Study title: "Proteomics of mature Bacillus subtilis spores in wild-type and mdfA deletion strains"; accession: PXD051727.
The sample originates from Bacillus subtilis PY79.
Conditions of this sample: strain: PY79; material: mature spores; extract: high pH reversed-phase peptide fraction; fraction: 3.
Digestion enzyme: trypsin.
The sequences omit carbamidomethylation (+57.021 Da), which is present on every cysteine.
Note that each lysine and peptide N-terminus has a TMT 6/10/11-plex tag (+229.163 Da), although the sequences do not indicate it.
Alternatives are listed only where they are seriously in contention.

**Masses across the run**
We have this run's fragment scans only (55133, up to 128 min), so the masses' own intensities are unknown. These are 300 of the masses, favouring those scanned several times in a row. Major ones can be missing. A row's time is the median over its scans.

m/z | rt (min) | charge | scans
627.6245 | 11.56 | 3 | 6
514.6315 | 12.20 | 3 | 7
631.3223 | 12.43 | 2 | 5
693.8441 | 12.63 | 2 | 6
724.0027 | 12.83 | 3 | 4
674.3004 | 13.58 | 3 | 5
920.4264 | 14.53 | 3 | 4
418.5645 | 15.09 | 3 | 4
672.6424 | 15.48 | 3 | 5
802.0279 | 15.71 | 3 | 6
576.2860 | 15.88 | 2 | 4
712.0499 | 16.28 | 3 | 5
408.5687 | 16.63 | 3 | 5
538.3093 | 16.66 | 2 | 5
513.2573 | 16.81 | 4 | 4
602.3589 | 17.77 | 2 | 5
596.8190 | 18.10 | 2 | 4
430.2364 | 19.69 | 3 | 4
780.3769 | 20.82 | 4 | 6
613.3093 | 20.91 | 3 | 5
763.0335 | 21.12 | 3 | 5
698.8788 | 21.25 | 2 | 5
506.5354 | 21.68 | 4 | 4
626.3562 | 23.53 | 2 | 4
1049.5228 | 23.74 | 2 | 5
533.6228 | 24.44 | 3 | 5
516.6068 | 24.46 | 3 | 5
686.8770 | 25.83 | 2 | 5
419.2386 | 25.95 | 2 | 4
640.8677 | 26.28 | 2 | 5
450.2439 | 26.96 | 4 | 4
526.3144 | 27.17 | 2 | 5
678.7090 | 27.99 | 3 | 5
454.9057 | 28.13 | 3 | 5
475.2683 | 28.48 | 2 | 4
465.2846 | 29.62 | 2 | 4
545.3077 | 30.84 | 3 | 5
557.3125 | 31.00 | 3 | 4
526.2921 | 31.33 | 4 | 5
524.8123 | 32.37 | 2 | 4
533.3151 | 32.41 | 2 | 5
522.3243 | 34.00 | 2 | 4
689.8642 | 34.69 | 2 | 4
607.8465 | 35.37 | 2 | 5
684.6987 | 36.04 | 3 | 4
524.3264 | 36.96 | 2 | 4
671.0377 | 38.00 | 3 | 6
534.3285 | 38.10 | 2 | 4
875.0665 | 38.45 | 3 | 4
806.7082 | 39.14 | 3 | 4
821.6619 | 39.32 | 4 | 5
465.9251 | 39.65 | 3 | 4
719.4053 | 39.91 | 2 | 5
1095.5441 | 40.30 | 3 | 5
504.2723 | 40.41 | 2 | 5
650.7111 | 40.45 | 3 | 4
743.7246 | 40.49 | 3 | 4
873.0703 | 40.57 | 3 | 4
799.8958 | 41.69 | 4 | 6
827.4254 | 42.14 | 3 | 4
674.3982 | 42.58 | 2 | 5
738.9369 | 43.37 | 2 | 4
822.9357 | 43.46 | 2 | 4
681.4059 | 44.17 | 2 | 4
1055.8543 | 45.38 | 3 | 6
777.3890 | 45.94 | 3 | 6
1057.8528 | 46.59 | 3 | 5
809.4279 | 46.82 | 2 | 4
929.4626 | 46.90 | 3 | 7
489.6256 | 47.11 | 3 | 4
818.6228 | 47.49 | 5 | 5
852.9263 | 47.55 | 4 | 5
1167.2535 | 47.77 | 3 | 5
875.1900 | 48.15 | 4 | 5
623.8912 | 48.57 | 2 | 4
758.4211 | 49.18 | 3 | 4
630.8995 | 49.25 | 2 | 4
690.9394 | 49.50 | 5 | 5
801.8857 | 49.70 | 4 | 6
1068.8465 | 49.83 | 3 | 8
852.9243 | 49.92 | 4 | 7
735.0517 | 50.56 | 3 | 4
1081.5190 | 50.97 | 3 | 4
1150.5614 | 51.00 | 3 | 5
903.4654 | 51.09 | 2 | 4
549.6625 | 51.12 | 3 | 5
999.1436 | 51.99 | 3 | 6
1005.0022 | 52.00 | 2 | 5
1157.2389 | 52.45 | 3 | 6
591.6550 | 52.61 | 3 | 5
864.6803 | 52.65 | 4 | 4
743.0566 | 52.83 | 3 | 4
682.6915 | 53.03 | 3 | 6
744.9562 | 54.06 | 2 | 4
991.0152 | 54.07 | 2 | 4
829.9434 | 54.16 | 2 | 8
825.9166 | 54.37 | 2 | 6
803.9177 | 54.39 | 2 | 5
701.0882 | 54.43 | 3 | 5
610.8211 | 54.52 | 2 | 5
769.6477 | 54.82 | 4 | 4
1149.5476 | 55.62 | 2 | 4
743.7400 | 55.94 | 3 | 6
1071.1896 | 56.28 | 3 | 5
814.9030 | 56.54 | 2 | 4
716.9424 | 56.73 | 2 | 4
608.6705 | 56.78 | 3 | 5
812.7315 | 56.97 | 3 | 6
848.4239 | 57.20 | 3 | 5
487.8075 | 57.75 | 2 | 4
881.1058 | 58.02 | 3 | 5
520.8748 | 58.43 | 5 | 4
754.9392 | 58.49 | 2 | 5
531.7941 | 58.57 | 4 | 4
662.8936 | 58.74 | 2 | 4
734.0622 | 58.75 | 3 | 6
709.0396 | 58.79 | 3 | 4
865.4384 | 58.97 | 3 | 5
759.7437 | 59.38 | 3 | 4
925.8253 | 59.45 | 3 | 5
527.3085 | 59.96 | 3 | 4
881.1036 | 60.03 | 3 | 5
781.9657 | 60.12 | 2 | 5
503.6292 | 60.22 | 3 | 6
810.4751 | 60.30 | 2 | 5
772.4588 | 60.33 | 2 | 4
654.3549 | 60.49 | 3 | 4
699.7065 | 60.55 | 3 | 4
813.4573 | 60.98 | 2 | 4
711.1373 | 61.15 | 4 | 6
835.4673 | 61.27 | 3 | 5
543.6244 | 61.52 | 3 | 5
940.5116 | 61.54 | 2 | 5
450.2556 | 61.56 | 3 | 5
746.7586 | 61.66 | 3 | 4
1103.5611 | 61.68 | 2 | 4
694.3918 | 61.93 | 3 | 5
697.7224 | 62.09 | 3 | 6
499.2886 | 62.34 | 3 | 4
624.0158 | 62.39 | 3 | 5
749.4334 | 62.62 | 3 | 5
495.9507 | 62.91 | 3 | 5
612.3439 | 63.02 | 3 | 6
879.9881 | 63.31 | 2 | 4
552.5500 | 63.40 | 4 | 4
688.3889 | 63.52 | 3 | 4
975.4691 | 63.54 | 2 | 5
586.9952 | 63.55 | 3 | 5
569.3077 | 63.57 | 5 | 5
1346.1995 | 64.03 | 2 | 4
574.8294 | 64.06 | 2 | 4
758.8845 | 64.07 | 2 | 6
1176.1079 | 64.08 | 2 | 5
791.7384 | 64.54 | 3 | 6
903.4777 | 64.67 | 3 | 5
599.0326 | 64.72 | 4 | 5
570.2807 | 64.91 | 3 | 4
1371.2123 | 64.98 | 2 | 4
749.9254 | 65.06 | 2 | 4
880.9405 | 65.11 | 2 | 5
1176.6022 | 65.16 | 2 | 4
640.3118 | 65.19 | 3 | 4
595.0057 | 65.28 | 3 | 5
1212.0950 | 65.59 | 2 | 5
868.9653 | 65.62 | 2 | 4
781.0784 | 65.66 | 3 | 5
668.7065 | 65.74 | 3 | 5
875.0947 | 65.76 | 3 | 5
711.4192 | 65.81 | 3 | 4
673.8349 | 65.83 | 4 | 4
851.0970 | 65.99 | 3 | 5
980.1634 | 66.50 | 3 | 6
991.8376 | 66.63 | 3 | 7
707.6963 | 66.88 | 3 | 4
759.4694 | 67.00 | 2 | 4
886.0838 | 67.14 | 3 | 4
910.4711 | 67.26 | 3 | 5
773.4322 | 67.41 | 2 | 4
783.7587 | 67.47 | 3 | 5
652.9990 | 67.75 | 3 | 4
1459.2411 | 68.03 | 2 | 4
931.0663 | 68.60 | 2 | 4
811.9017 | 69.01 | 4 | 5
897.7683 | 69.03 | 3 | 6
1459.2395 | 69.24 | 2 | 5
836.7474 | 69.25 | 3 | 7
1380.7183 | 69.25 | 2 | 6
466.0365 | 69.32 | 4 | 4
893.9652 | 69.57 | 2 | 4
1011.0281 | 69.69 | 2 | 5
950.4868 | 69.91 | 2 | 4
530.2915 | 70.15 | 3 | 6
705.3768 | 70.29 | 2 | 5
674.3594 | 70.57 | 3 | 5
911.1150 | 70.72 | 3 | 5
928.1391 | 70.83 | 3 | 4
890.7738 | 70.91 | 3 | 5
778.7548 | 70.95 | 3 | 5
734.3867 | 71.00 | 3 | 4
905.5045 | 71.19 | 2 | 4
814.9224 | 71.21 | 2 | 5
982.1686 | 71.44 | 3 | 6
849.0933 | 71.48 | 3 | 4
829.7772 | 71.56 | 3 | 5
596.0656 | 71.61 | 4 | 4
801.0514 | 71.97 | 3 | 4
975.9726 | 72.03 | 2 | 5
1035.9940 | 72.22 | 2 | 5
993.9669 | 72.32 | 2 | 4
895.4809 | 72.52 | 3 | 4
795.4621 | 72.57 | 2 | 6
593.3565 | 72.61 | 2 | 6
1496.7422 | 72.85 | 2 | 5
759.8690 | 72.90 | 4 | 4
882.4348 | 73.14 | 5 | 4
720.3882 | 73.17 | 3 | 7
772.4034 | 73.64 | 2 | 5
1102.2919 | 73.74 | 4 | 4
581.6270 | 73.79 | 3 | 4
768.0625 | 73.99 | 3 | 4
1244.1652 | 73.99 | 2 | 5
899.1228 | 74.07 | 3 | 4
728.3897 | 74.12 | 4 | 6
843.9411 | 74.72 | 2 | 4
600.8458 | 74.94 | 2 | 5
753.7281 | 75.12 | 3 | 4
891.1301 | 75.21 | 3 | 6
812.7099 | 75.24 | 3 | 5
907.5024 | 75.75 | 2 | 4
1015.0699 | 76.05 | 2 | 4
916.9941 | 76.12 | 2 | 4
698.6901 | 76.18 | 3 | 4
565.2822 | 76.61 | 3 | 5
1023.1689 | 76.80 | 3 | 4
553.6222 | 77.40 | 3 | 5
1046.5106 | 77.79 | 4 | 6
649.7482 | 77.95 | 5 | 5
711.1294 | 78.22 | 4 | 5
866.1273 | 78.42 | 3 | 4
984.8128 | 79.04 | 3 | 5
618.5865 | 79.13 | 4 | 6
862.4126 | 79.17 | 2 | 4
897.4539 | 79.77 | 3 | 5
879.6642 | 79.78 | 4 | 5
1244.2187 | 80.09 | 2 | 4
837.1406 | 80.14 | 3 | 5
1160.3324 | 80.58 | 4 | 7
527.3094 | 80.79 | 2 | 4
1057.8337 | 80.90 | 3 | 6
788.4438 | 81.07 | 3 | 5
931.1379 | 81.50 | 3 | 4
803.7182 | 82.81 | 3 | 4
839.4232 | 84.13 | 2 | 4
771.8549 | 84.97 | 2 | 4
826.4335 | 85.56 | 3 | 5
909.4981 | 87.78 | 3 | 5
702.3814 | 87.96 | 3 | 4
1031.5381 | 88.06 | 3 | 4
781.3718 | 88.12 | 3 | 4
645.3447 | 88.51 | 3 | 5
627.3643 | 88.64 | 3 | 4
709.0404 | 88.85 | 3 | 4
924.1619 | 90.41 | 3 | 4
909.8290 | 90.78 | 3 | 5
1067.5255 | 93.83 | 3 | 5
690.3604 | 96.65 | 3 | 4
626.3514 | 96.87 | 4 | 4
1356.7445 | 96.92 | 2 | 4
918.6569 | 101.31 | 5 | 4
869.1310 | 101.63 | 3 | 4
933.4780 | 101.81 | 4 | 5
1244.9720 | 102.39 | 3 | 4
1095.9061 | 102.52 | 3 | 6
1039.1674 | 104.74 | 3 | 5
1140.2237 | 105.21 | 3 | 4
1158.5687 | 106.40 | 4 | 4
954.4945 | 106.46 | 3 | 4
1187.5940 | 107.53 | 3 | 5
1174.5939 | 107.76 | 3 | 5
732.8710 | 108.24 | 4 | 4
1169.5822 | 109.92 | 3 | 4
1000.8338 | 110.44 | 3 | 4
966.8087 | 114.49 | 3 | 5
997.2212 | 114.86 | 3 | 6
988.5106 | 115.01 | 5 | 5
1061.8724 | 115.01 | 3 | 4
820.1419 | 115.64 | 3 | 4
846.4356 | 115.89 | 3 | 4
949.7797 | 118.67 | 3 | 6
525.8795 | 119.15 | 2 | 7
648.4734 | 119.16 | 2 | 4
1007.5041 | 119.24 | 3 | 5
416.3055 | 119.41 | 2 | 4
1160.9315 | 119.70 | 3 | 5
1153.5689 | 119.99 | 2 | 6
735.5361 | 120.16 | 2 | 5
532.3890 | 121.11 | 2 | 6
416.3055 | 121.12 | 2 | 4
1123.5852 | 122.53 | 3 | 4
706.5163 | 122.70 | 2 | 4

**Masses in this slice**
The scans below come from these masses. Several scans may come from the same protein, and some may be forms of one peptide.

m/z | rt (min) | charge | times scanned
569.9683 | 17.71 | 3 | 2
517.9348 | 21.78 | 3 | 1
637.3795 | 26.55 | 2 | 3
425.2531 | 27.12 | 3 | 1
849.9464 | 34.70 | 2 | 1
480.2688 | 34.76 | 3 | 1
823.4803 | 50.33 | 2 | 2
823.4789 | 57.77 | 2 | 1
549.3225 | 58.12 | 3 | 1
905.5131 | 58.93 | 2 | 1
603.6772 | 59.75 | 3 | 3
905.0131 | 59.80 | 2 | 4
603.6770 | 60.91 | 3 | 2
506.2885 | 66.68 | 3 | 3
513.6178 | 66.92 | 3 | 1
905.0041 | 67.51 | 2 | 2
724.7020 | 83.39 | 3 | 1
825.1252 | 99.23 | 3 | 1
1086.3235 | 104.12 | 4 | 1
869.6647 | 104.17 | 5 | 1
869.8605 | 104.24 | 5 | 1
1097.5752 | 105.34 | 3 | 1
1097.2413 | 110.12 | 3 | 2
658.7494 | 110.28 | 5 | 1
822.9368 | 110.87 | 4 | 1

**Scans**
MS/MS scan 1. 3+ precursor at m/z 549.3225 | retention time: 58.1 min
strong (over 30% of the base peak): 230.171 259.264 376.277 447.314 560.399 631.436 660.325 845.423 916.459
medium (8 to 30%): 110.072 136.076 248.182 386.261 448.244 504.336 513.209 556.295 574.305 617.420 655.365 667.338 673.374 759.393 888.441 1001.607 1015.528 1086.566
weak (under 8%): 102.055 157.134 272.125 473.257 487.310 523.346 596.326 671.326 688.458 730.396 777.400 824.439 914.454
First choice: NETVGN(+0.98)AVALAK (prob. 0.99)
Source protein: 2,3-bisphosphoglycerate-independent phosphoglycerate mutase (gpmI, P39773)
Peak labels: immonium E = 102.055 | intact tag = 230.171 | VGN(+0.98) internal = 272.125 | y1 = 376.277 | y2 = 447.314 | b2 = 473.257 | b3-H2O = 556.295 | y3 = 560.399 | b3 = 574.305 | y4 = 631.436 | b4-H2O = 655.365 | b4 = 673.374 | b5 = 730.396 | b6 = 845.423 | b7 = 916.459 | b8 = 1015.528 | b9 = 1086.566

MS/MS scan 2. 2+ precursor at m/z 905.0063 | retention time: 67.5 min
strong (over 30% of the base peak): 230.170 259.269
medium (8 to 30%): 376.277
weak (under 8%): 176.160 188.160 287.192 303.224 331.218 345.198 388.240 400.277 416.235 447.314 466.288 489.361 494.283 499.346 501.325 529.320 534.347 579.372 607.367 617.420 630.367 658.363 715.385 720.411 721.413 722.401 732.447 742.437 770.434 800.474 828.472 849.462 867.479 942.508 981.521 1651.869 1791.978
First choice: TYINQLN(+0.98)DQIK (prob. 0.70); TYINQLNDQIK as its M+1 isotope (prob. 0.15); TYIN(+0.98)QLNDQIK (prob. 0.05)
Source protein: 2,3-bisphosphoglycerate-independent phosphoglycerate mutase (gpmI, P39773)
Peak labels under the best match: intact tag = 230.170 | a1 = 303.224 | b1 = 331.218 | y1 = 376.277 | a2 = 466.288 | y2 = 489.361 | b2 = 494.283 | a3 = 579.372 | b3 = 607.367 | y3 = 617.420 | b4 = 721.413 | y4 = 732.447 | b5 = 849.462

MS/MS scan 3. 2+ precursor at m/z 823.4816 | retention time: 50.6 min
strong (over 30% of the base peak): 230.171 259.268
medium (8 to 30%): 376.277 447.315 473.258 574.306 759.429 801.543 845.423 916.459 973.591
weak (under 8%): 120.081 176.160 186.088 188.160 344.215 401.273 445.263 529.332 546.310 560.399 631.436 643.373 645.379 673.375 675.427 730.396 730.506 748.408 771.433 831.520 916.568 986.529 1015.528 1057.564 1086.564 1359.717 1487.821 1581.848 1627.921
Same neutral mass as scan 1, in a different charge state, but 8 min earlier. Recurring here: that scan's b6, b7, b8, b9, y1, y2, y3 and y4.
First choice: NETVGN(+0.98)AVALAK (prob. 0.99)
Source protein: 2,3-bisphosphoglycerate-independent phosphoglycerate mutase (gpmI, P39773)
Peak labels: intact tag = 230.171 | b1 = 344.215 | y1 = 376.277 | y6(2+) = 401.273 | a2 = 445.263 | y2 = 447.315 | b2 = 473.258 | a3 = 546.310 | y3 = 560.399 | b3 = 574.306 | y4 = 631.436 | a4 = 645.379 | b4 = 673.375 | b5 = 730.396 | y5 = 730.506 | y6 = 801.543 | b6 = 845.423 | b7 = 916.459 | y7 = 916.568 | y8 = 973.591 | b8 = 1015.528 | b9 = 1086.564

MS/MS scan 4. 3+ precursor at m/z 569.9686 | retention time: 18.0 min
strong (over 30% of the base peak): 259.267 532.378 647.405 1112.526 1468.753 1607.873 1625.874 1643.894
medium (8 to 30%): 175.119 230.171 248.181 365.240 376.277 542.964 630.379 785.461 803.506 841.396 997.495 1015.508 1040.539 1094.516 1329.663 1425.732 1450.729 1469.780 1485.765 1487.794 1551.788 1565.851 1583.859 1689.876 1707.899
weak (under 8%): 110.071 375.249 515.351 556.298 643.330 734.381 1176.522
First choice: YYSM(+15.99)DRDKR (prob. 0.99)
Source protein: 2,3-bisphosphoglycerate-independent phosphoglycerate mutase (gpmI, P39773)
Peak labels: y1 = 175.119 | intact tag = 230.171 | a1 = 365.240 | y2-NH3 = 515.351 | y2 = 532.378 | b2 = 556.298 | y3-NH3 = 630.379 | b3 = 643.330 | y3 = 647.405 | y4 = 803.506 | b5-CH4SO = 841.396 | b6-CH4SO = 997.495 | b7-CH4SO = 1112.526 | b7 = 1176.522 | b8-CH4SO = 1469.780 | prec = 1707.899

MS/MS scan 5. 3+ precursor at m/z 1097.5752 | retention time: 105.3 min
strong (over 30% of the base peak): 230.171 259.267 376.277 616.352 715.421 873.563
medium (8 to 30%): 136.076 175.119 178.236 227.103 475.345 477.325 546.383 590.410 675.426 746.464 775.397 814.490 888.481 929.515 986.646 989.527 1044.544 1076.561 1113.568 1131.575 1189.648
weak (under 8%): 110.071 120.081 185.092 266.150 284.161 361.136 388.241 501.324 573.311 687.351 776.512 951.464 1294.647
First choice: SALDVVDDSYAN(+0.98)GIYDEFVIPSVITK as its M+1 isotope (prob. 0.85)
Source protein: 2,3-bisphosphoglycerate-independent phosphoglycerate mutase (gpmI, P39773)
Peak labels: immonium F = 120.081 | immonium Y = 136.076 | PS internal = 185.092 | intact tag = 230.171 | PSV-H2O internal = 266.150 | PSV internal = 284.161 | y1 = 376.277 | b2 = 388.241 | y2 = 477.325 | b3 = 501.324 | y3 = 590.410 | b4 = 616.352 | b5 = 715.421 | y5 = 776.512 | b6 = 814.490 | y6 = 873.563 | b7 = 929.515 | y7 = 986.646 | b8 = 1044.544 | b9-H2O = 1113.568 | b9 = 1131.575 | b10 = 1294.647

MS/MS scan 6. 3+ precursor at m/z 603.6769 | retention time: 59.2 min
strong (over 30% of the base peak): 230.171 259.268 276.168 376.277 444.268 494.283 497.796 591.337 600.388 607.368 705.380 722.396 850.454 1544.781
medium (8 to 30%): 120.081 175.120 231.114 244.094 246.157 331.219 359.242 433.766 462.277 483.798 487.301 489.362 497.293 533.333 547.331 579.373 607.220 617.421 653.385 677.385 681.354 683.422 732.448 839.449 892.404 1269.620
First choice: TYIN(+0.98)QLNDQIK (prob. 0.99)
Source protein: 2,3-bisphosphoglycerate-independent phosphoglycerate mutase (gpmI, P39773)
Peak labels: intact tag = 230.171 | N(+0.98)Q internal = 244.094 | b1 = 331.219 | y1 = 376.277 | y2 = 489.362 | b2 = 494.283 | a3 = 579.373 | b3 = 607.368 | y3 = 617.421 | b4 = 722.396 | y4 = 732.448 | b5 = 850.454

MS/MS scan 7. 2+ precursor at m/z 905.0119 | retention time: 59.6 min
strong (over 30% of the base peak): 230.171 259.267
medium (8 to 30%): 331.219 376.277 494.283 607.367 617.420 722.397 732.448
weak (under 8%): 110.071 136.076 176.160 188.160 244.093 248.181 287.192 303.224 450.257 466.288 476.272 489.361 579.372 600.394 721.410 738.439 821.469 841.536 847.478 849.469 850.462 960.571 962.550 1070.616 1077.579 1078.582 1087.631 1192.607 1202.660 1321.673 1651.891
Same neutral mass as scan 6, at another charge and at about the same time. A modification may sit on another residue here, which would move the fragments between the two sites. Shared peaks include scan 6's b1, b2, b3, y1, y2, y3 and y4.
First choice: TYINQLN(+0.98)DQIK (prob. 0.98)
Source protein: 2,3-bisphosphoglycerate-independent phosphoglycerate mutase (gpmI, P39773)
Peak labels: immonium Y = 136.076 | intact tag = 230.171 | DQ internal = 244.093 | a1 = 303.224 | b1 = 331.219 | y1 = 376.277 | a2 = 466.288 | b2-H2O = 476.272 | y2 = 489.361 | b2 = 494.283 | a3 = 579.372 | y3-NH3 = 600.394 | b3 = 607.367 | y3 = 617.420 | b4 = 721.410 | y4 = 732.448 | a5 = 821.469 | y5 = 847.478 | b5 = 849.469 | b6 = 962.550 | y7-H2O = 1070.616 | b7 = 1077.579 | b7 13C = 1078.582 | b8 = 1192.607 | y8 = 1202.660

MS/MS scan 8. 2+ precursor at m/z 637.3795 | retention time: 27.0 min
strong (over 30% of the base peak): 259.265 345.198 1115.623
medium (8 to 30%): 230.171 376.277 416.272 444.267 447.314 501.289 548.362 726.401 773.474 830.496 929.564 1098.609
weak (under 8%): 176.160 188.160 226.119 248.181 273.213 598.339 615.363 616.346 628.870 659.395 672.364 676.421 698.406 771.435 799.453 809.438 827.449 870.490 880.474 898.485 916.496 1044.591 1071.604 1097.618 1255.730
First choice: DVGPQTAK (prob. 0.99)
Source protein: 2,3-bisphosphoglycerate-independent phosphoglycerate mutase (gpmI, P39773)
Peak labels: PQ internal = 226.119 | intact tag = 230.171 | b1 = 345.198 | y1 = 376.277 | a2 = 416.272 | b2 = 444.267 | y2 = 447.314 | b3 = 501.289 | y3 = 548.362 | b4 = 598.339 | prec-NH3(2+) = 628.870 | y4-NH3 = 659.395 | y4 = 676.421 | a5 = 698.406 | b5 = 726.401 | y5 = 773.474 | a6 = 799.453 | b6-H2O = 809.438 | b6 = 827.449 | y6 = 830.496 | a7 = 870.490 | b7-H2O = 880.474 | b7 = 898.485 | y7 = 929.564

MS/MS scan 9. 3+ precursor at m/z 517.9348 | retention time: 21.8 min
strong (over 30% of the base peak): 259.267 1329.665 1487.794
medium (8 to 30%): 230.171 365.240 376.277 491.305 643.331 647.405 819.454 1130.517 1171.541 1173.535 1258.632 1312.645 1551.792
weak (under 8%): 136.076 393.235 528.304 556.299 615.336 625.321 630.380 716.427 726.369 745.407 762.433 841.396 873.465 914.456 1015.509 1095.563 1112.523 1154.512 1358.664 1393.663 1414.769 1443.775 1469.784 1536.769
Relative to scan 4, this peptide measures about 156.10 Da lighter. The peaks in common include scan 4's b2 and b3. Moved by the same mass: scan 4's y2 to 376.277 (y1 here), y3 to 491.305 (y2 here), y4 to 647.405 (y3 here).
First choice: YYSM(+15.99)DRDK (prob. 0.99)
Source protein: 2,3-bisphosphoglycerate-independent phosphoglycerate mutase (gpmI, P39773)
Peak labels: immonium Y = 136.076 | intact tag = 230.171 | a1 = 365.240 | y1 = 376.277 | b1 = 393.235 | y2 = 491.305 | a2 = 528.304 | b2 = 556.299 | a3 = 615.336 | b3-H2O = 625.321 | y3-NH3 = 630.380 | b3 = 643.331 | y3 = 647.405 | b4-CH4SO = 726.369 | y4-NH3 = 745.407 | y4 = 762.433 | b5-CH4SO = 841.396 | y7-CH4SO = 1095.563 | b7-CH4SO = 1112.523 | prec = 1551.792

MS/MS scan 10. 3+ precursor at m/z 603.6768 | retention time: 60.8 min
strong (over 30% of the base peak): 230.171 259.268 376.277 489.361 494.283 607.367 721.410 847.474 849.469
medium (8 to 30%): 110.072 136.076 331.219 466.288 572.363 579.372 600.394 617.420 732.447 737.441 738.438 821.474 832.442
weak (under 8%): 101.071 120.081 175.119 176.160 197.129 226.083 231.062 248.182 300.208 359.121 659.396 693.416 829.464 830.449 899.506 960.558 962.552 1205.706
The same precursor as scan 6, but 2 min later. A modification may sit on another residue here, which would move the fragments between the two sites. The peaks in common include that scan's b1, b2, b3, y1, y2, y3 and y4.
First choice: TYINQLN(+0.98)DQIK (prob. 0.99)
Source protein: 2,3-bisphosphoglycerate-independent phosphoglycerate mutase (gpmI, P39773)
Peak labels: immonium Q = 101.071 | immonium Y = 136.076 | intact tag = 230.171 | N(+0.98)D internal = 231.062 | b1 = 331.219 | N(+0.98)DQ internal = 359.121 | y1 = 376.277 | a2 = 466.288 | y2 = 489.361 | b2 = 494.283 | a3 = 579.372 | y3-NH3 = 600.394 | b3 = 607.367 | y3 = 617.420 | a4 = 693.416 | b4 = 721.410 | y4 = 732.447 | a5 = 821.474 | y5-H2O = 829.464 | y5-NH3 = 830.449 | b5-NH3 = 832.442 | y5 = 847.474 | b5 = 849.469 | y6 = 960.558 | b6 = 962.552

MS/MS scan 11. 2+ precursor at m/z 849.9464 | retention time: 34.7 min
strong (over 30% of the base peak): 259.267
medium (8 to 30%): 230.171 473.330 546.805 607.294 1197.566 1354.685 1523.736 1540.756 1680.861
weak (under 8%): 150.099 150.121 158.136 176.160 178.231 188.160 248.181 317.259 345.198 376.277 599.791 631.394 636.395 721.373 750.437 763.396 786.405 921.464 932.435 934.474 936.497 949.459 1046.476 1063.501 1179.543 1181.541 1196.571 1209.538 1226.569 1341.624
First choice: DFDRGENYPK (prob. 0.99)
Source protein: 2,3-bisphosphoglycerate-independent phosphoglycerate mutase (gpmI, P39773)
Peak labels: intact tag = 230.171 | b1 = 345.198 | y1 = 376.277 | y2 = 473.330 | y7(2+) = 546.805 | b3 = 607.294 | y3 = 636.395 | y4 = 750.437 | b4 = 763.396 | a6 = 921.464 | b6-NH3 = 932.435 | y6 = 936.497 | b6 = 949.459 | b7-NH3 = 1046.476 | b7 = 1063.501 | b8-NH3 = 1209.538 | b8 = 1226.569

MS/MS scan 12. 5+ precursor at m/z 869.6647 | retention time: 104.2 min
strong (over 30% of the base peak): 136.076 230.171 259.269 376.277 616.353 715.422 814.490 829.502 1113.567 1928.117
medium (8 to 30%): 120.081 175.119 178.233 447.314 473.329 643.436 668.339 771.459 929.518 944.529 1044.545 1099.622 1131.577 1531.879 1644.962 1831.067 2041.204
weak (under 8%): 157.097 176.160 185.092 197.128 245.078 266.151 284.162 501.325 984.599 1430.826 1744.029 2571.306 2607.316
First choice: SALDVVDDSYANGIYDEFVIPSVITKEN(+0.98)GEPVAK as its M+1 isotope (prob. 0.65); SALDVVDDSYAN(+0.98)GIYDEFVIPSVITKEN(+0.98)GEPVAK (prob. 0.20)
Deamidation and a 13C precursor both add about 1 Da.
Source protein: 2,3-bisphosphoglycerate-independent phosphoglycerate mutase (gpmI, P39773)
Peak labels under the best match: immonium F = 120.081 | immonium Y = 136.076 | PS-CO internal = 157.097 | PS internal = 185.092 | PV internal = 197.128 | intact tag = 230.171 | DE internal = 245.078 | PSV-H2O internal = 266.151 | PSV internal = 284.162 | y1 = 376.277 | y2 = 447.314 | a3 = 473.329 | b3 = 501.325 | b4 = 616.353 | y4 = 643.436 | b5 = 715.422 | b6 = 814.490 | y6 = 829.502 | b7 = 929.518 | y7 = 944.529 | b8 = 1044.545 | b9-H2O = 1113.567 | b9 = 1131.577 | y9 = 1430.826 | y10 = 1531.879 | y11 = 1644.962 | y12 = 1744.029 | y13 = 1831.067 | y14 = 1928.117 | y15 = 2041.204

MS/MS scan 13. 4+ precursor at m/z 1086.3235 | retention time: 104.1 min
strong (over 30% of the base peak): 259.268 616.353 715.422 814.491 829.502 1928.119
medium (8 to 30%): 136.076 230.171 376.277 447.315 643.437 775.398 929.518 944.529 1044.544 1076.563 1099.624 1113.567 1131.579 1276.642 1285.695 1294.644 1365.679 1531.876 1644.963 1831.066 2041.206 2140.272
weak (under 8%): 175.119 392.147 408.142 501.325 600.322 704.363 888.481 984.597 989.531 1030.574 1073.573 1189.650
First choice: SALDVVDDSYANGIYDEFVIPSVITKENGEPVAK (prob. 0.90)
Source protein: 2,3-bisphosphoglycerate-independent phosphoglycerate mutase (gpmI, P39773)
Peak labels: immonium Y = 136.076 | intact tag = 230.171 | y1 = 376.277 | DEF internal = 392.147 | YDE internal = 408.142 | y2 = 447.315 | b3 = 501.325 | b4 = 616.353 | y4 = 643.437 | b5 = 715.422 | b6 = 814.491 | y6 = 829.502 | b7 = 929.518 | y32(4+) = 989.531 | b8 = 1044.544 | b9-H2O = 1113.567 | b9 = 1131.579 | b10-H2O = 1276.642 | b10 = 1294.644 | b11 = 1365.679

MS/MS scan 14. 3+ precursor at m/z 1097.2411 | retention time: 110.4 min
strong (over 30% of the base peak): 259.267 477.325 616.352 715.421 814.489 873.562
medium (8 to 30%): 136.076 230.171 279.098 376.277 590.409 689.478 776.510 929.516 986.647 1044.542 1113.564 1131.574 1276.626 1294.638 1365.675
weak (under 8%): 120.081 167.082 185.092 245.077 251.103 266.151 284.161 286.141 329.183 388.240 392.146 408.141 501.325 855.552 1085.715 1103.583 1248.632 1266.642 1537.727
Relative to scan 13, this peptide measures about 1052.56 Da lighter. Recurring here: that scan's b5, b6, b7, b8, b9, b10, b11 and y1.
First choice: SALDVVDDSYAN(+0.98)GIYDEFVIPSVITK (prob. 0.95)
Source protein: 2,3-bisphosphoglycerate-independent phosphoglycerate mutase (gpmI, P39773)
Peak labels: immonium F = 120.081 | immonium Y = 136.076 | PS-H2O internal = 167.082 | PS internal = 185.092 | intact tag = 230.171 | DE internal = 245.077 | SY internal = 251.103 | PSV-H2O internal = 266.151 | YD internal = 279.098 | PSV internal = 284.161 | N(+0.98)GI internal = 286.141 | y1 = 376.277 | b2 = 388.240 | DEF internal = 392.146 | YDE internal = 408.141 | y2 = 477.325 | b3 = 501.325 | y3 = 590.409 | b4 = 616.352 | y4 = 689.478 | b5 = 715.421 | y5 = 776.510 | b6 = 814.489 | y6-H2O = 855.552 | y6 = 873.562 | b7 = 929.516 | y7 = 986.647 | b8 = 1044.542 | y8 = 1085.715 | a9 = 1103.583 | b9-H2O = 1113.564 | b9 = 1131.574 | a10 = 1266.642 | b10-H2O = 1276.626 | b10 = 1294.638 | b11 = 1365.675 | b13 = 1537.727

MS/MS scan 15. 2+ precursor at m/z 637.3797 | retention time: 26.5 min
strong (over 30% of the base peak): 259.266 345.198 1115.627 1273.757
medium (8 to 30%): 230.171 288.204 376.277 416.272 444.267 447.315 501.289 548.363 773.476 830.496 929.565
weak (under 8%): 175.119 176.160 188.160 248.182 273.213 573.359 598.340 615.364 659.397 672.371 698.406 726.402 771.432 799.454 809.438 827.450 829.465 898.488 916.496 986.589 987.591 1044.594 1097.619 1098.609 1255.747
The same precursor as scan 8. Recurring here: that scan's b6, b7, y1, y2, y3, y5, y6 and y7.
First choice: DVGPQTAK (prob. 0.99)
Source protein: 2,3-bisphosphoglycerate-independent phosphoglycerate mutase (gpmI, P39773)
Peak labels: intact tag = 230.171 | b1 = 345.198 | y1 = 376.277 | a2 = 416.272 | b2 = 444.267 | y2 = 447.315 | b3 = 501.289 | y3 = 548.363 | b4 = 598.340 | y4-NH3 = 659.397 | a5 = 698.406 | b5 = 726.402 | y5 = 773.476 | a6 = 799.454 | b6-H2O = 809.438 | b6 = 827.450 | y6 = 830.496 | b7 = 898.488 | y7 = 929.565 | prec = 1273.757

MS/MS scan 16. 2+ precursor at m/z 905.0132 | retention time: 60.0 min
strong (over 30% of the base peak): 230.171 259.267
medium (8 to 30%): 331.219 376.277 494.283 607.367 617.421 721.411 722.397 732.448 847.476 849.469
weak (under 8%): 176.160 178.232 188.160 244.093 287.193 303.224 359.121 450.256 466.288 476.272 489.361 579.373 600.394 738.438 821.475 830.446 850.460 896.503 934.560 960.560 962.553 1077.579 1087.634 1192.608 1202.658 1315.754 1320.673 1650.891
Same precursor as scan 7 and at about the same time. Shared peaks include scan 7's b7, b8, y1, y2, y3, y4, y5 and y8.
First choice: TYINQLN(+0.98)DQIK (prob. 0.99)
Source protein: 2,3-bisphosphoglycerate-independent phosphoglycerate mutase (gpmI, P39773)
Peak labels: intact tag = 230.171 | DQ internal = 244.093 | a1 = 303.224 | b1 = 331.219 | N(+0.98)DQ internal = 359.121 | y1 = 376.277 | a2 = 466.288 | b2-H2O = 476.272 | y2 = 489.361 | b2 = 494.283 | a3 = 579.373 | y3-NH3 = 600.394 | b3 = 607.367 | y3 = 617.421 | b4 = 721.411 | y4 = 732.448 | a5 = 821.475 | y5-NH3 = 830.446 | y5 = 847.476 | b5 = 849.469 | prec-NH3(2+) = 896.503 | a6 = 934.560 | y6 = 960.560 | b6 = 962.553 | b7 = 1077.579 | b8 = 1192.608 | y8 = 1202.658 | y9 = 1315.754 | b9 = 1320.673

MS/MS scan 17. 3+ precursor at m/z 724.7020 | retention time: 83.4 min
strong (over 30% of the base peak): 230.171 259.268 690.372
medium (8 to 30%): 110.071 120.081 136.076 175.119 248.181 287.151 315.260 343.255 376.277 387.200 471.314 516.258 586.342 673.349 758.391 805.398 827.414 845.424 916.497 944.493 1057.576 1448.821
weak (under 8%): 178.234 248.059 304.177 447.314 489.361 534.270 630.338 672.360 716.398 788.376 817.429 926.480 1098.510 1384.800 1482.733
First choice: IQDGDSVIFYN(+0.98)FRPDR (prob. 0.99)
Source protein: 2,3-bisphosphoglycerate-independent phosphoglycerate mutase (gpmI, P39773)
Peak labels: immonium F = 120.081 | immonium Y = 136.076 | y1 = 175.119 | intact tag = 230.171 | FR internal = 304.177 | a1 = 315.260 | b1 = 343.255 | y3 = 387.200 | b2 = 471.314 | N(+0.98)FRP internal = 516.258 | b3 = 586.342 | y5-H2O = 672.360 | y5-NH3 = 673.349 | y5 = 690.372 | b5 = 758.391 | y6-NH3 = 788.376 | y6 = 805.398 | a6 = 817.429 | b6-H2O = 827.414 | b6 = 845.424 | a7 = 916.497 | b7-H2O = 926.480 | b7 = 944.493 | b8 = 1057.576 | y8-NH3 = 1098.510 | b11 = 1482.733

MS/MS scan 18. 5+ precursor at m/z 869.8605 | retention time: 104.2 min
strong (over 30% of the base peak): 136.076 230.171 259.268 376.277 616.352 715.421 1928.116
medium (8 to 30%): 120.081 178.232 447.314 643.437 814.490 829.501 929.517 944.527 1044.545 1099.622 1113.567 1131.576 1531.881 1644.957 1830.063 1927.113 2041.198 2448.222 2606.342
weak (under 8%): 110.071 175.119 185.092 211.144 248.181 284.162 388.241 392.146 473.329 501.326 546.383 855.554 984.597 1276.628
First choice: SALDVVDDSYANGIYDEFVIPSVITKEN(+0.98)GEPVAK as its M+2 isotope (prob. 0.90)
Source protein: 2,3-bisphosphoglycerate-independent phosphoglycerate mutase (gpmI, P39773)
Peak labels: immonium F = 120.081 | immonium Y = 136.076 | PS internal = 185.092 | IP internal = 211.144 | intact tag = 230.171 | PSV internal = 284.162 | y1 = 376.277 | b2 = 388.241 | DEF internal = 392.146 | y2 = 447.314 | a3 = 473.329 | b3 = 501.326 | y3 = 546.383 | b4 = 616.352 | y4 = 643.437 | b5 = 715.421 | b6 = 814.490 | y6 = 829.501 | PSVITK internal = 855.554 | b7 = 929.517 | y7 = 944.527 | b8 = 1044.545 | b9-H2O = 1113.567 | b9 = 1131.576 | b10-H2O = 1276.628 | y10 = 1531.881 | y11 = 1644.957 | y14 = 1928.116 | y15 = 2041.198

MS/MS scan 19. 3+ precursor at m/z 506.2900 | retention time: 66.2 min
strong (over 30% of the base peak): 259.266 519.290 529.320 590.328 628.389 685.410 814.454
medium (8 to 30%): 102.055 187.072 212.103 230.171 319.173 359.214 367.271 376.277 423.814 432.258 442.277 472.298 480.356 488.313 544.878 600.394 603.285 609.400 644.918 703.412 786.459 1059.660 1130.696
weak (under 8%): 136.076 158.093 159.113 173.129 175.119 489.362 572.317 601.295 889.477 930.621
First choice: EIGVGEIASISGR (prob. 0.99)
Source protein: 2,3-bisphosphoglycerate-independent phosphoglycerate mutase (gpmI, P39773)
Peak labels: immonium E = 102.055 | y1-NH3 = 158.093 | y1 = 175.119 | GE internal = 187.072 | intact tag = 230.171 | y3 = 319.173 | b1 = 359.214 | y4 = 432.258 | b2 = 472.298 | y5 = 519.290 | b3 = 529.320 | y6-H2O = 572.317 | y6 = 590.328 | a4 = 600.394 | b4 = 628.389 | b5 = 685.410 | y7 = 703.412 | a6 = 786.459 | b6 = 814.454 | y9 = 889.477

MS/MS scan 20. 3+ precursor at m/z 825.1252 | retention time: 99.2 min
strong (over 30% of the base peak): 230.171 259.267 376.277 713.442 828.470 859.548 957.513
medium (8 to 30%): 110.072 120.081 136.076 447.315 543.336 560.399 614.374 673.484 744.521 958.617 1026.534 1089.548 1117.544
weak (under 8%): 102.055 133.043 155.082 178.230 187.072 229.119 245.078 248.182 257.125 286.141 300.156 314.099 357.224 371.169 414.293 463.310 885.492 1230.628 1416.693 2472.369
First choice: AIEAVDECLGEVVDAILAK (prob. 0.99)
Source protein: 2,3-bisphosphoglycerate-independent phosphoglycerate mutase (gpmI, P39773)
Peak labels: immonium E = 102.055 | immonium C(cam) = 133.043 | GE internal = 187.072 | EV internal = 229.119 | intact tag = 230.171 | DE internal = 245.078 | AVD internal = 286.141 | EAV internal = 300.156 | y1 = 376.277 | b2 = 414.293 | y2 = 447.315 | b3 = 543.336 | y3 = 560.399 | b4 = 614.374 | y4 = 673.484 | b5 = 713.442 | y5 = 744.521 | b6 = 828.470 | y6 = 859.548 | b7 = 957.513 | y7 = 958.617 | a8 = 1089.548 | b8 = 1117.544 | b9 = 1230.628 | b11 = 1416.693

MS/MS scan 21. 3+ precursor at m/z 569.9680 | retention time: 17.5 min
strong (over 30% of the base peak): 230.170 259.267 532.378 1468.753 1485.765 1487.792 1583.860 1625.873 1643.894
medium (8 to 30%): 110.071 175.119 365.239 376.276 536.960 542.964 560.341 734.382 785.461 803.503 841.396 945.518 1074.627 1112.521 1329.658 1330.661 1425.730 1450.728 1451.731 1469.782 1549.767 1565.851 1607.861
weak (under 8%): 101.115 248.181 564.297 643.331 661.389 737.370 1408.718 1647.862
The same precursor as scan 4. Shared peaks include that scan's b3, y1, y2 and y4.
First choice: YYSM(+15.99)DRDKR (prob. 0.90)
Source protein: 2,3-bisphosphoglycerate-independent phosphoglycerate mutase (gpmI, P39773)
Peak labels: y1 = 175.119 | intact tag = 230.170 | a1 = 365.239 | y2 = 532.378 | prec-NH3(3+) = 564.297 | b3 = 643.331 | y4 = 803.503 | b5-CH4SO = 841.396 | b7-CH4SO = 1112.521 | b8-CH4SO = 1469.782

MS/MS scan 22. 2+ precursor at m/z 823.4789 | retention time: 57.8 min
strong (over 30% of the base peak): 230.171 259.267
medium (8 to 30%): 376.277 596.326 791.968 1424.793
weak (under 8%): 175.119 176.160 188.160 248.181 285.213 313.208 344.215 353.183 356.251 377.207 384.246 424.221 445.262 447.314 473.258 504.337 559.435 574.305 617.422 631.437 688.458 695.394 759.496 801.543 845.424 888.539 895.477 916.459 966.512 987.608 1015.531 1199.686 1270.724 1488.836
The same neutral mass as scan 1, at another charge and at about the same time. Recurring here: scan 1's b2, b3, b6, b7, b8, y1, y2 and y4.
First choice: NETVGN(+0.98)AVALAK (prob. 0.95)
Source protein: 2,3-bisphosphoglycerate-independent phosphoglycerate mutase (gpmI, P39773)
Peak labels: intact tag = 230.171 | b1 = 344.215 | y1 = 376.277 | a2 = 445.262 | y2 = 447.314 | b2 = 473.258 | b3 = 574.305 | y4 = 631.437 | y6 = 801.543 | b6 = 845.424 | b7 = 916.459 | b8 = 1015.531

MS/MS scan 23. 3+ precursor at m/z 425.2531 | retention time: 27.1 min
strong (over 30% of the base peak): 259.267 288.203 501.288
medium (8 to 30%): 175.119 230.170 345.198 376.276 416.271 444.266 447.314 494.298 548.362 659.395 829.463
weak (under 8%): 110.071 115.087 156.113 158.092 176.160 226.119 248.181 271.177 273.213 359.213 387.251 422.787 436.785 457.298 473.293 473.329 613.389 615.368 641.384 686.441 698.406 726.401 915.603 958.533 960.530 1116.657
The same neutral mass as scan 8, at another charge and at about the same time. Recurring here: scan 8's b1, b2, b3, b5, y1, y2 and y3.
First choice: DVGPQTAK (prob. 0.90)
Source protein: 2,3-bisphosphoglycerate-independent phosphoglycerate mutase (gpmI, P39773)
Peak labels: PQ internal = 226.119 | intact tag = 230.170 | b1 = 345.198 | y1 = 376.276 | a2 = 416.271 | b2 = 444.266 | y2 = 447.314 | a3 = 473.293 | b3 = 501.288 | y3 = 548.362 | y4-NH3 = 659.395 | a5 = 698.406 | b5 = 726.401

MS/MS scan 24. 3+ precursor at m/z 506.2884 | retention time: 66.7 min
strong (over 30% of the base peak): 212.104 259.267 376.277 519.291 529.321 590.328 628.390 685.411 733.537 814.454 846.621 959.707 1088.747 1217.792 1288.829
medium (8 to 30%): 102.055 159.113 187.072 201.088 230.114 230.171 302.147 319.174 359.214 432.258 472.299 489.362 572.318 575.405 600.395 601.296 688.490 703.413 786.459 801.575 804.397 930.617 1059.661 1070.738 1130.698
The same precursor as scan 19. The peaks in common include that scan's b4, b5, b6, y3, y4, y5, y6 and y7.
First choice: EIGVGEIASISGR (prob. 0.99)
Source protein: 2,3-bisphosphoglycerate-independent phosphoglycerate mutase (gpmI, P39773)
Peak labels: immonium E = 102.055 | intact tag = 230.171 | y3-NH3 = 302.147 | y3 = 319.174 | b1 = 359.214 | y4 = 432.258 | b2 = 472.299 | y5 = 519.291 | b3 = 529.321 | y6-H2O = 572.318 | y6 = 590.328 | a4 = 600.395 | b4 = 628.390 | b5 = 685.411 | y7 = 703.413 | a6 = 786.459 | b6 = 814.454

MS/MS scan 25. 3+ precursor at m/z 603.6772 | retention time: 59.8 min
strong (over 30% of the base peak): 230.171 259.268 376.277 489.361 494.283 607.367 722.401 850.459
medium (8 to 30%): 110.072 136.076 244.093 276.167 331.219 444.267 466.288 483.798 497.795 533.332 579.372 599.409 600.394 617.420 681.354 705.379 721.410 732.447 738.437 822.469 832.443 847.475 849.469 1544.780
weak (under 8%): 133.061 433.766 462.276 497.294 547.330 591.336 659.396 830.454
Same neutral mass as scan 7, at another charge and at about the same time. Shared peaks include that scan's b3, b4, b5, y1, y2, y3, y4 and y5.
First choice: TYINQLN(+0.98)DQIK (prob. 0.98)
Source protein: 2,3-bisphosphoglycerate-independent phosphoglycerate mutase (gpmI, P39773)
Peak labels: immonium Y = 136.076 | intact tag = 230.171 | DQ internal = 244.093 | b1 = 331.219 | y1 = 376.277 | a2 = 466.288 | y2 = 489.361 | b2 = 494.283 | a3 = 579.372 | y3-H2O = 599.409 | y3-NH3 = 600.394 | b3 = 607.367 | y3 = 617.420 | b4 = 721.410 | y4 = 732.447 | y5-NH3 = 830.454 | b5-NH3 = 832.443 | y5 = 847.475 | b5 = 849.469

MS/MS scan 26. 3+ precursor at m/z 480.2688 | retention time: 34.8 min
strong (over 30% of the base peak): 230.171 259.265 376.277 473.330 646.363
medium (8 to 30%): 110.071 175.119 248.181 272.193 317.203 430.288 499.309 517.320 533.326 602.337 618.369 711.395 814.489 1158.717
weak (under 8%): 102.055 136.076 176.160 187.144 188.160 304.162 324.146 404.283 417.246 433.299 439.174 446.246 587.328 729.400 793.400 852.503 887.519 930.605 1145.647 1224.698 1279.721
First choice: SEVGHLNIGAGR (prob. 0.70)
Source protein: 2,3-bisphosphoglycerate-independent phosphoglycerate mutase (gpmI, P39773), if the peptide is right
Peak labels: immonium E = 102.055 | immonium H = 110.071 | y1 = 175.119 | intact tag = 230.171 | b1 = 317.203 | b2 = 446.246 | a3 = 517.320 | y6 = 587.328 | b4 = 602.337

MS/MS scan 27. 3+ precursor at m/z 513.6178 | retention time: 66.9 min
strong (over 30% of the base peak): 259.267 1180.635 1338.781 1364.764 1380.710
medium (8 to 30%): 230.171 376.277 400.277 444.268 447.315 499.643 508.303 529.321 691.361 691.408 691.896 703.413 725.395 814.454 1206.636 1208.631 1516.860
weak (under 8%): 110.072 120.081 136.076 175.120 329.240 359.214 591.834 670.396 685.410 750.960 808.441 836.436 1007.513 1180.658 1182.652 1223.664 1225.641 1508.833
First choice: EIGVGEIASISGR, carrying a sodium ion in place of a proton (+21.982 Da) at an undetermined site (prob. 0.40)
Source protein: 2,3-bisphosphoglycerate-independent phosphoglycerate mutase (gpmI, P39773), if the peptide is right
Peak labels: y1 = 175.120 | intact tag = 230.171 | b1 = 359.214 | b3 = 529.321 | b5 = 685.410 | y7 = 703.413 | a6 = 808.441 | b6 = 836.436 | y12 = 1180.635

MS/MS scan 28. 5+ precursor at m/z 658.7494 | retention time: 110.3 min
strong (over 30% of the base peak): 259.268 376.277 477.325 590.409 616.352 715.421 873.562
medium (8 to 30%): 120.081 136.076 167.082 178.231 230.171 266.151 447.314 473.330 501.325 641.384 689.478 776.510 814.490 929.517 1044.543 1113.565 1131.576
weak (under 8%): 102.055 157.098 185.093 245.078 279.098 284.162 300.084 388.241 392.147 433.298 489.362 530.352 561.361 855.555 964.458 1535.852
Same neutral mass as scan 14, at another charge and at about the same time. Shared peaks include that scan's b8, b9, y1, y2, y3, y4, y5 and y6.
First choice: SALDVVDDSYAN(+0.98)GIYDEFVIPSVITK (prob. 0.80); SALDVVDDSYANGIYDEFVIPSVITK as its M+1 isotope (prob. 0.10)
Deamidation and a 13C precursor both add about 1 Da.
Source protein: 2,3-bisphosphoglycerate-independent phosphoglycerate mutase (gpmI, P39773)
Peak labels under the best match: immonium E = 102.055 | immonium F = 120.081 | immonium Y = 136.076 | PS-CO internal = 157.098 | PS-H2O internal = 167.082 | PS internal = 185.093 | intact tag = 230.171 | DE internal = 245.078 | PSV-H2O internal = 266.151 | YD internal = 279.098 | PSV internal = 284.162 | y1 = 376.277 | b2 = 388.241 | DEF internal = 392.147 | a3 = 473.330 | y2 = 477.325 | b3 = 501.325 | y3 = 590.409 | b4 = 616.352 | y4 = 689.478 | b5 = 715.421 | y5 = 776.510 | b6 = 814.490 | y6-H2O = 855.555 | y6 = 873.562 | b7 = 929.517 | b8 = 1044.543 | b9-H2O = 1113.565 | b9 = 1131.576

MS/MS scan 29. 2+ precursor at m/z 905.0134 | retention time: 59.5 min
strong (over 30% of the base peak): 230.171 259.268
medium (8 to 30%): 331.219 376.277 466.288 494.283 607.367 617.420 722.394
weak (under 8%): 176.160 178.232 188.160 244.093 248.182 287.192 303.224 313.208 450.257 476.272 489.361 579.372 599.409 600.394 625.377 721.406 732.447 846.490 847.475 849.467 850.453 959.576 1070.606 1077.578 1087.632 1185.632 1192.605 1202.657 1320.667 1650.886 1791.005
The same precursor as scan 16. A modification may sit on another residue here, which would move the fragments between the two sites. The peaks in common include scan 16's b7, b8, b9, y1, y2, y3, y4 and y8.
First choice: TYIN(+0.98)QLNDQIK (prob. 0.99)
Source protein: 2,3-bisphosphoglycerate-independent phosphoglycerate mutase (gpmI, P39773)
Peak labels: intact tag = 230.171 | N(+0.98)Q internal = 244.093 | a1 = 303.224 | b1 = 331.219 | y1 = 376.277 | a2 = 466.288 | b2-H2O = 476.272 | y2 = 489.361 | b2 = 494.283 | a3 = 579.372 | y3-H2O = 599.409 | y3-NH3 = 600.394 | b3 = 607.367 | y3 = 617.420 | b4 = 722.394 | y4 = 732.447 | y5 = 846.490 | b5 = 850.453 | y6 = 959.576 | y7-NH3 = 1070.606 | b7 = 1077.578 | y7 = 1087.632 | y8-NH3 = 1185.632 | b8 = 1192.605 | y8 = 1202.657 | b9 = 1320.667

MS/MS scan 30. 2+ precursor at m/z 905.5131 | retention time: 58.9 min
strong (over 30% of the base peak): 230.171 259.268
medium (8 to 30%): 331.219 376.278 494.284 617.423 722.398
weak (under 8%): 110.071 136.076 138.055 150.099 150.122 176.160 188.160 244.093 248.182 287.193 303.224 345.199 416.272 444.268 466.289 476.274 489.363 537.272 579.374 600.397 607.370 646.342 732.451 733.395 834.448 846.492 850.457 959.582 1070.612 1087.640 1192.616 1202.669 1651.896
First choice: TYIN(+0.98)QLNDQIK as its M+1 isotope (prob. 0.90)
Source protein: 2,3-bisphosphoglycerate-independent phosphoglycerate mutase (gpmI, P39773)
Peak labels: immonium Y = 136.076 | intact tag = 230.171 | N(+0.98)Q internal = 244.093 | a1 = 303.224 | b1 = 331.219 | y1 = 376.278 | a2 = 466.289 | b2-H2O = 476.274 | y2 = 489.363 | b2 = 494.284 | a3 = 579.374 | y3-NH3 = 600.397 | b3 = 607.370 | y3 = 617.423 | b4 = 722.398 | y4 = 732.451 | y5 = 846.492 | b5 = 850.457 | y6 = 959.582 | y7-NH3 = 1070.612 | y7 = 1087.640 | b8 = 1192.616 | y8 = 1202.669

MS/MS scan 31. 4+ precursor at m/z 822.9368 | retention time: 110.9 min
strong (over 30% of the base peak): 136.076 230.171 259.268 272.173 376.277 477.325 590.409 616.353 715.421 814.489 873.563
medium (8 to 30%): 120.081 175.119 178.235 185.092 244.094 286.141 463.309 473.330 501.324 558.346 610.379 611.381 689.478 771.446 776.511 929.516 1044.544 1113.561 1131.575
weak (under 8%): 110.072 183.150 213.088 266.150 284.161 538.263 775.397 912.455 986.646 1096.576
Against scan 14, the neutral mass is about 0.98 Da lighter. Recurring here: scan 14's b9, y1, y2, y3, y4, y5, y6 and y7.
First choice: SALDVVDDSYANGIYDEFVIPSVITK (prob. 0.99)
Source protein: 2,3-bisphosphoglycerate-independent phosphoglycerate mutase (gpmI, P39773)
Peak labels: immonium F = 120.081 | immonium Y = 136.076 | PS internal = 185.092 | intact tag = 230.171 | PSV-H2O internal = 266.150 | PSV internal = 284.161 | y1 = 376.277 | a3 = 473.330 | y2 = 477.325 | b3 = 501.324 | y3 = 590.409 | b4 = 616.353 | y4 = 689.478 | b5 = 715.421 | y5 = 776.511 | b6 = 814.489 | y6 = 873.563 | b7 = 929.516 | y7 = 986.646 | b8 = 1044.544 | b9-H2O = 1113.561 | b9 = 1131.575

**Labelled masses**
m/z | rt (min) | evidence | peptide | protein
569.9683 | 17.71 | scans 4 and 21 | YYSM(+15.99)DRDKR | gpmI
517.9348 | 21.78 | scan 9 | YYSM(+15.99)DRDK | gpmI
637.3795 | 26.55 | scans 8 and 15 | DVGPQTAK | gpmI
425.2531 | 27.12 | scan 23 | DVGPQTAK | gpmI
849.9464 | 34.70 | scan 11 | DFDRGENYPK | gpmI
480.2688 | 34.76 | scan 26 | SEVGHLNIGAGR (uncertain) | gpmI, if the peptide is right
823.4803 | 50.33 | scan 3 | NETVGN(+0.98)AVALAK | gpmI
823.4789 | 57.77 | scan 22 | NETVGN(+0.98)AVALAK | gpmI
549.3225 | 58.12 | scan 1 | NETVGN(+0.98)AVALAK | gpmI
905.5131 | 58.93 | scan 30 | TYIN(+0.98)QLNDQIK as its M+1 isotope | gpmI
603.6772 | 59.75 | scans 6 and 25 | TYIN(+0.98)QLNDQIK | gpmI
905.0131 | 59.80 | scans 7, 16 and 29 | TYINQLN(+0.98)DQIK | gpmI
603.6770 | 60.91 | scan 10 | TYINQLN(+0.98)DQIK | gpmI
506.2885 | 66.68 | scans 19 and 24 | EIGVGEIASISGR | gpmI
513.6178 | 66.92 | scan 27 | EIGVGEIASISGR + a sodium ion in place of a proton (+21.982 Da) (site open) (only a guess) | gpmI, if the peptide is right
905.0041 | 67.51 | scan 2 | TYINQLN(+0.98)DQIK (modification uncertain) | gpmI
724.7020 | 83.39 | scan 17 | IQDGDSVIFYN(+0.98)FRPDR | gpmI
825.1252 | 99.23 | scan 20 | AIEAVDECLGEVVDAILAK | gpmI
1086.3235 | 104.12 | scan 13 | SALDVVDDSYANGIYDEFVIPSVITKENGEPVAK | gpmI
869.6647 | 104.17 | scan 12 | SALDVVDDSYANGIYDEFVIPSVITKEN(+0.98)GEPVAK as its M+1 isotope (uncertain) | gpmI
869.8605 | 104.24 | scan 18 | SALDVVDDSYANGIYDEFVIPSVITKEN(+0.98)GEPVAK as its M+2 isotope | gpmI
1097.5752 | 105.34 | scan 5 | SALDVVDDSYAN(+0.98)GIYDEFVIPSVITK as its M+1 isotope | gpmI
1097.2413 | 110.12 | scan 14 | SALDVVDDSYAN(+0.98)GIYDEFVIPSVITK | gpmI
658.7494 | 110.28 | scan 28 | SALDVVDDSYAN(+0.98)GIYDEFVIPSVITK (uncertain) | gpmI
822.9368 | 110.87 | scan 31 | SALDVVDDSYANGIYDEFVIPSVITK | gpmI

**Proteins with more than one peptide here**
- Scans 1, 2, 3, 4, 5, 6, 7, 8, 9, 10, 11, 12, 13, 14, 15, 16, 17, 18, 19, 20, 21, 22, 23, 24, 25, 28, 29, 30 and 31: 11 peptides of 2,3-bisphosphoglycerate-independent phosphoglycerate mutase (gpmI, P39773). These scans cover residues 18-29, 154-194, 215-264, 279-288 and 417-435 of its 511 residues. Scans 26 and 27 may belong here too.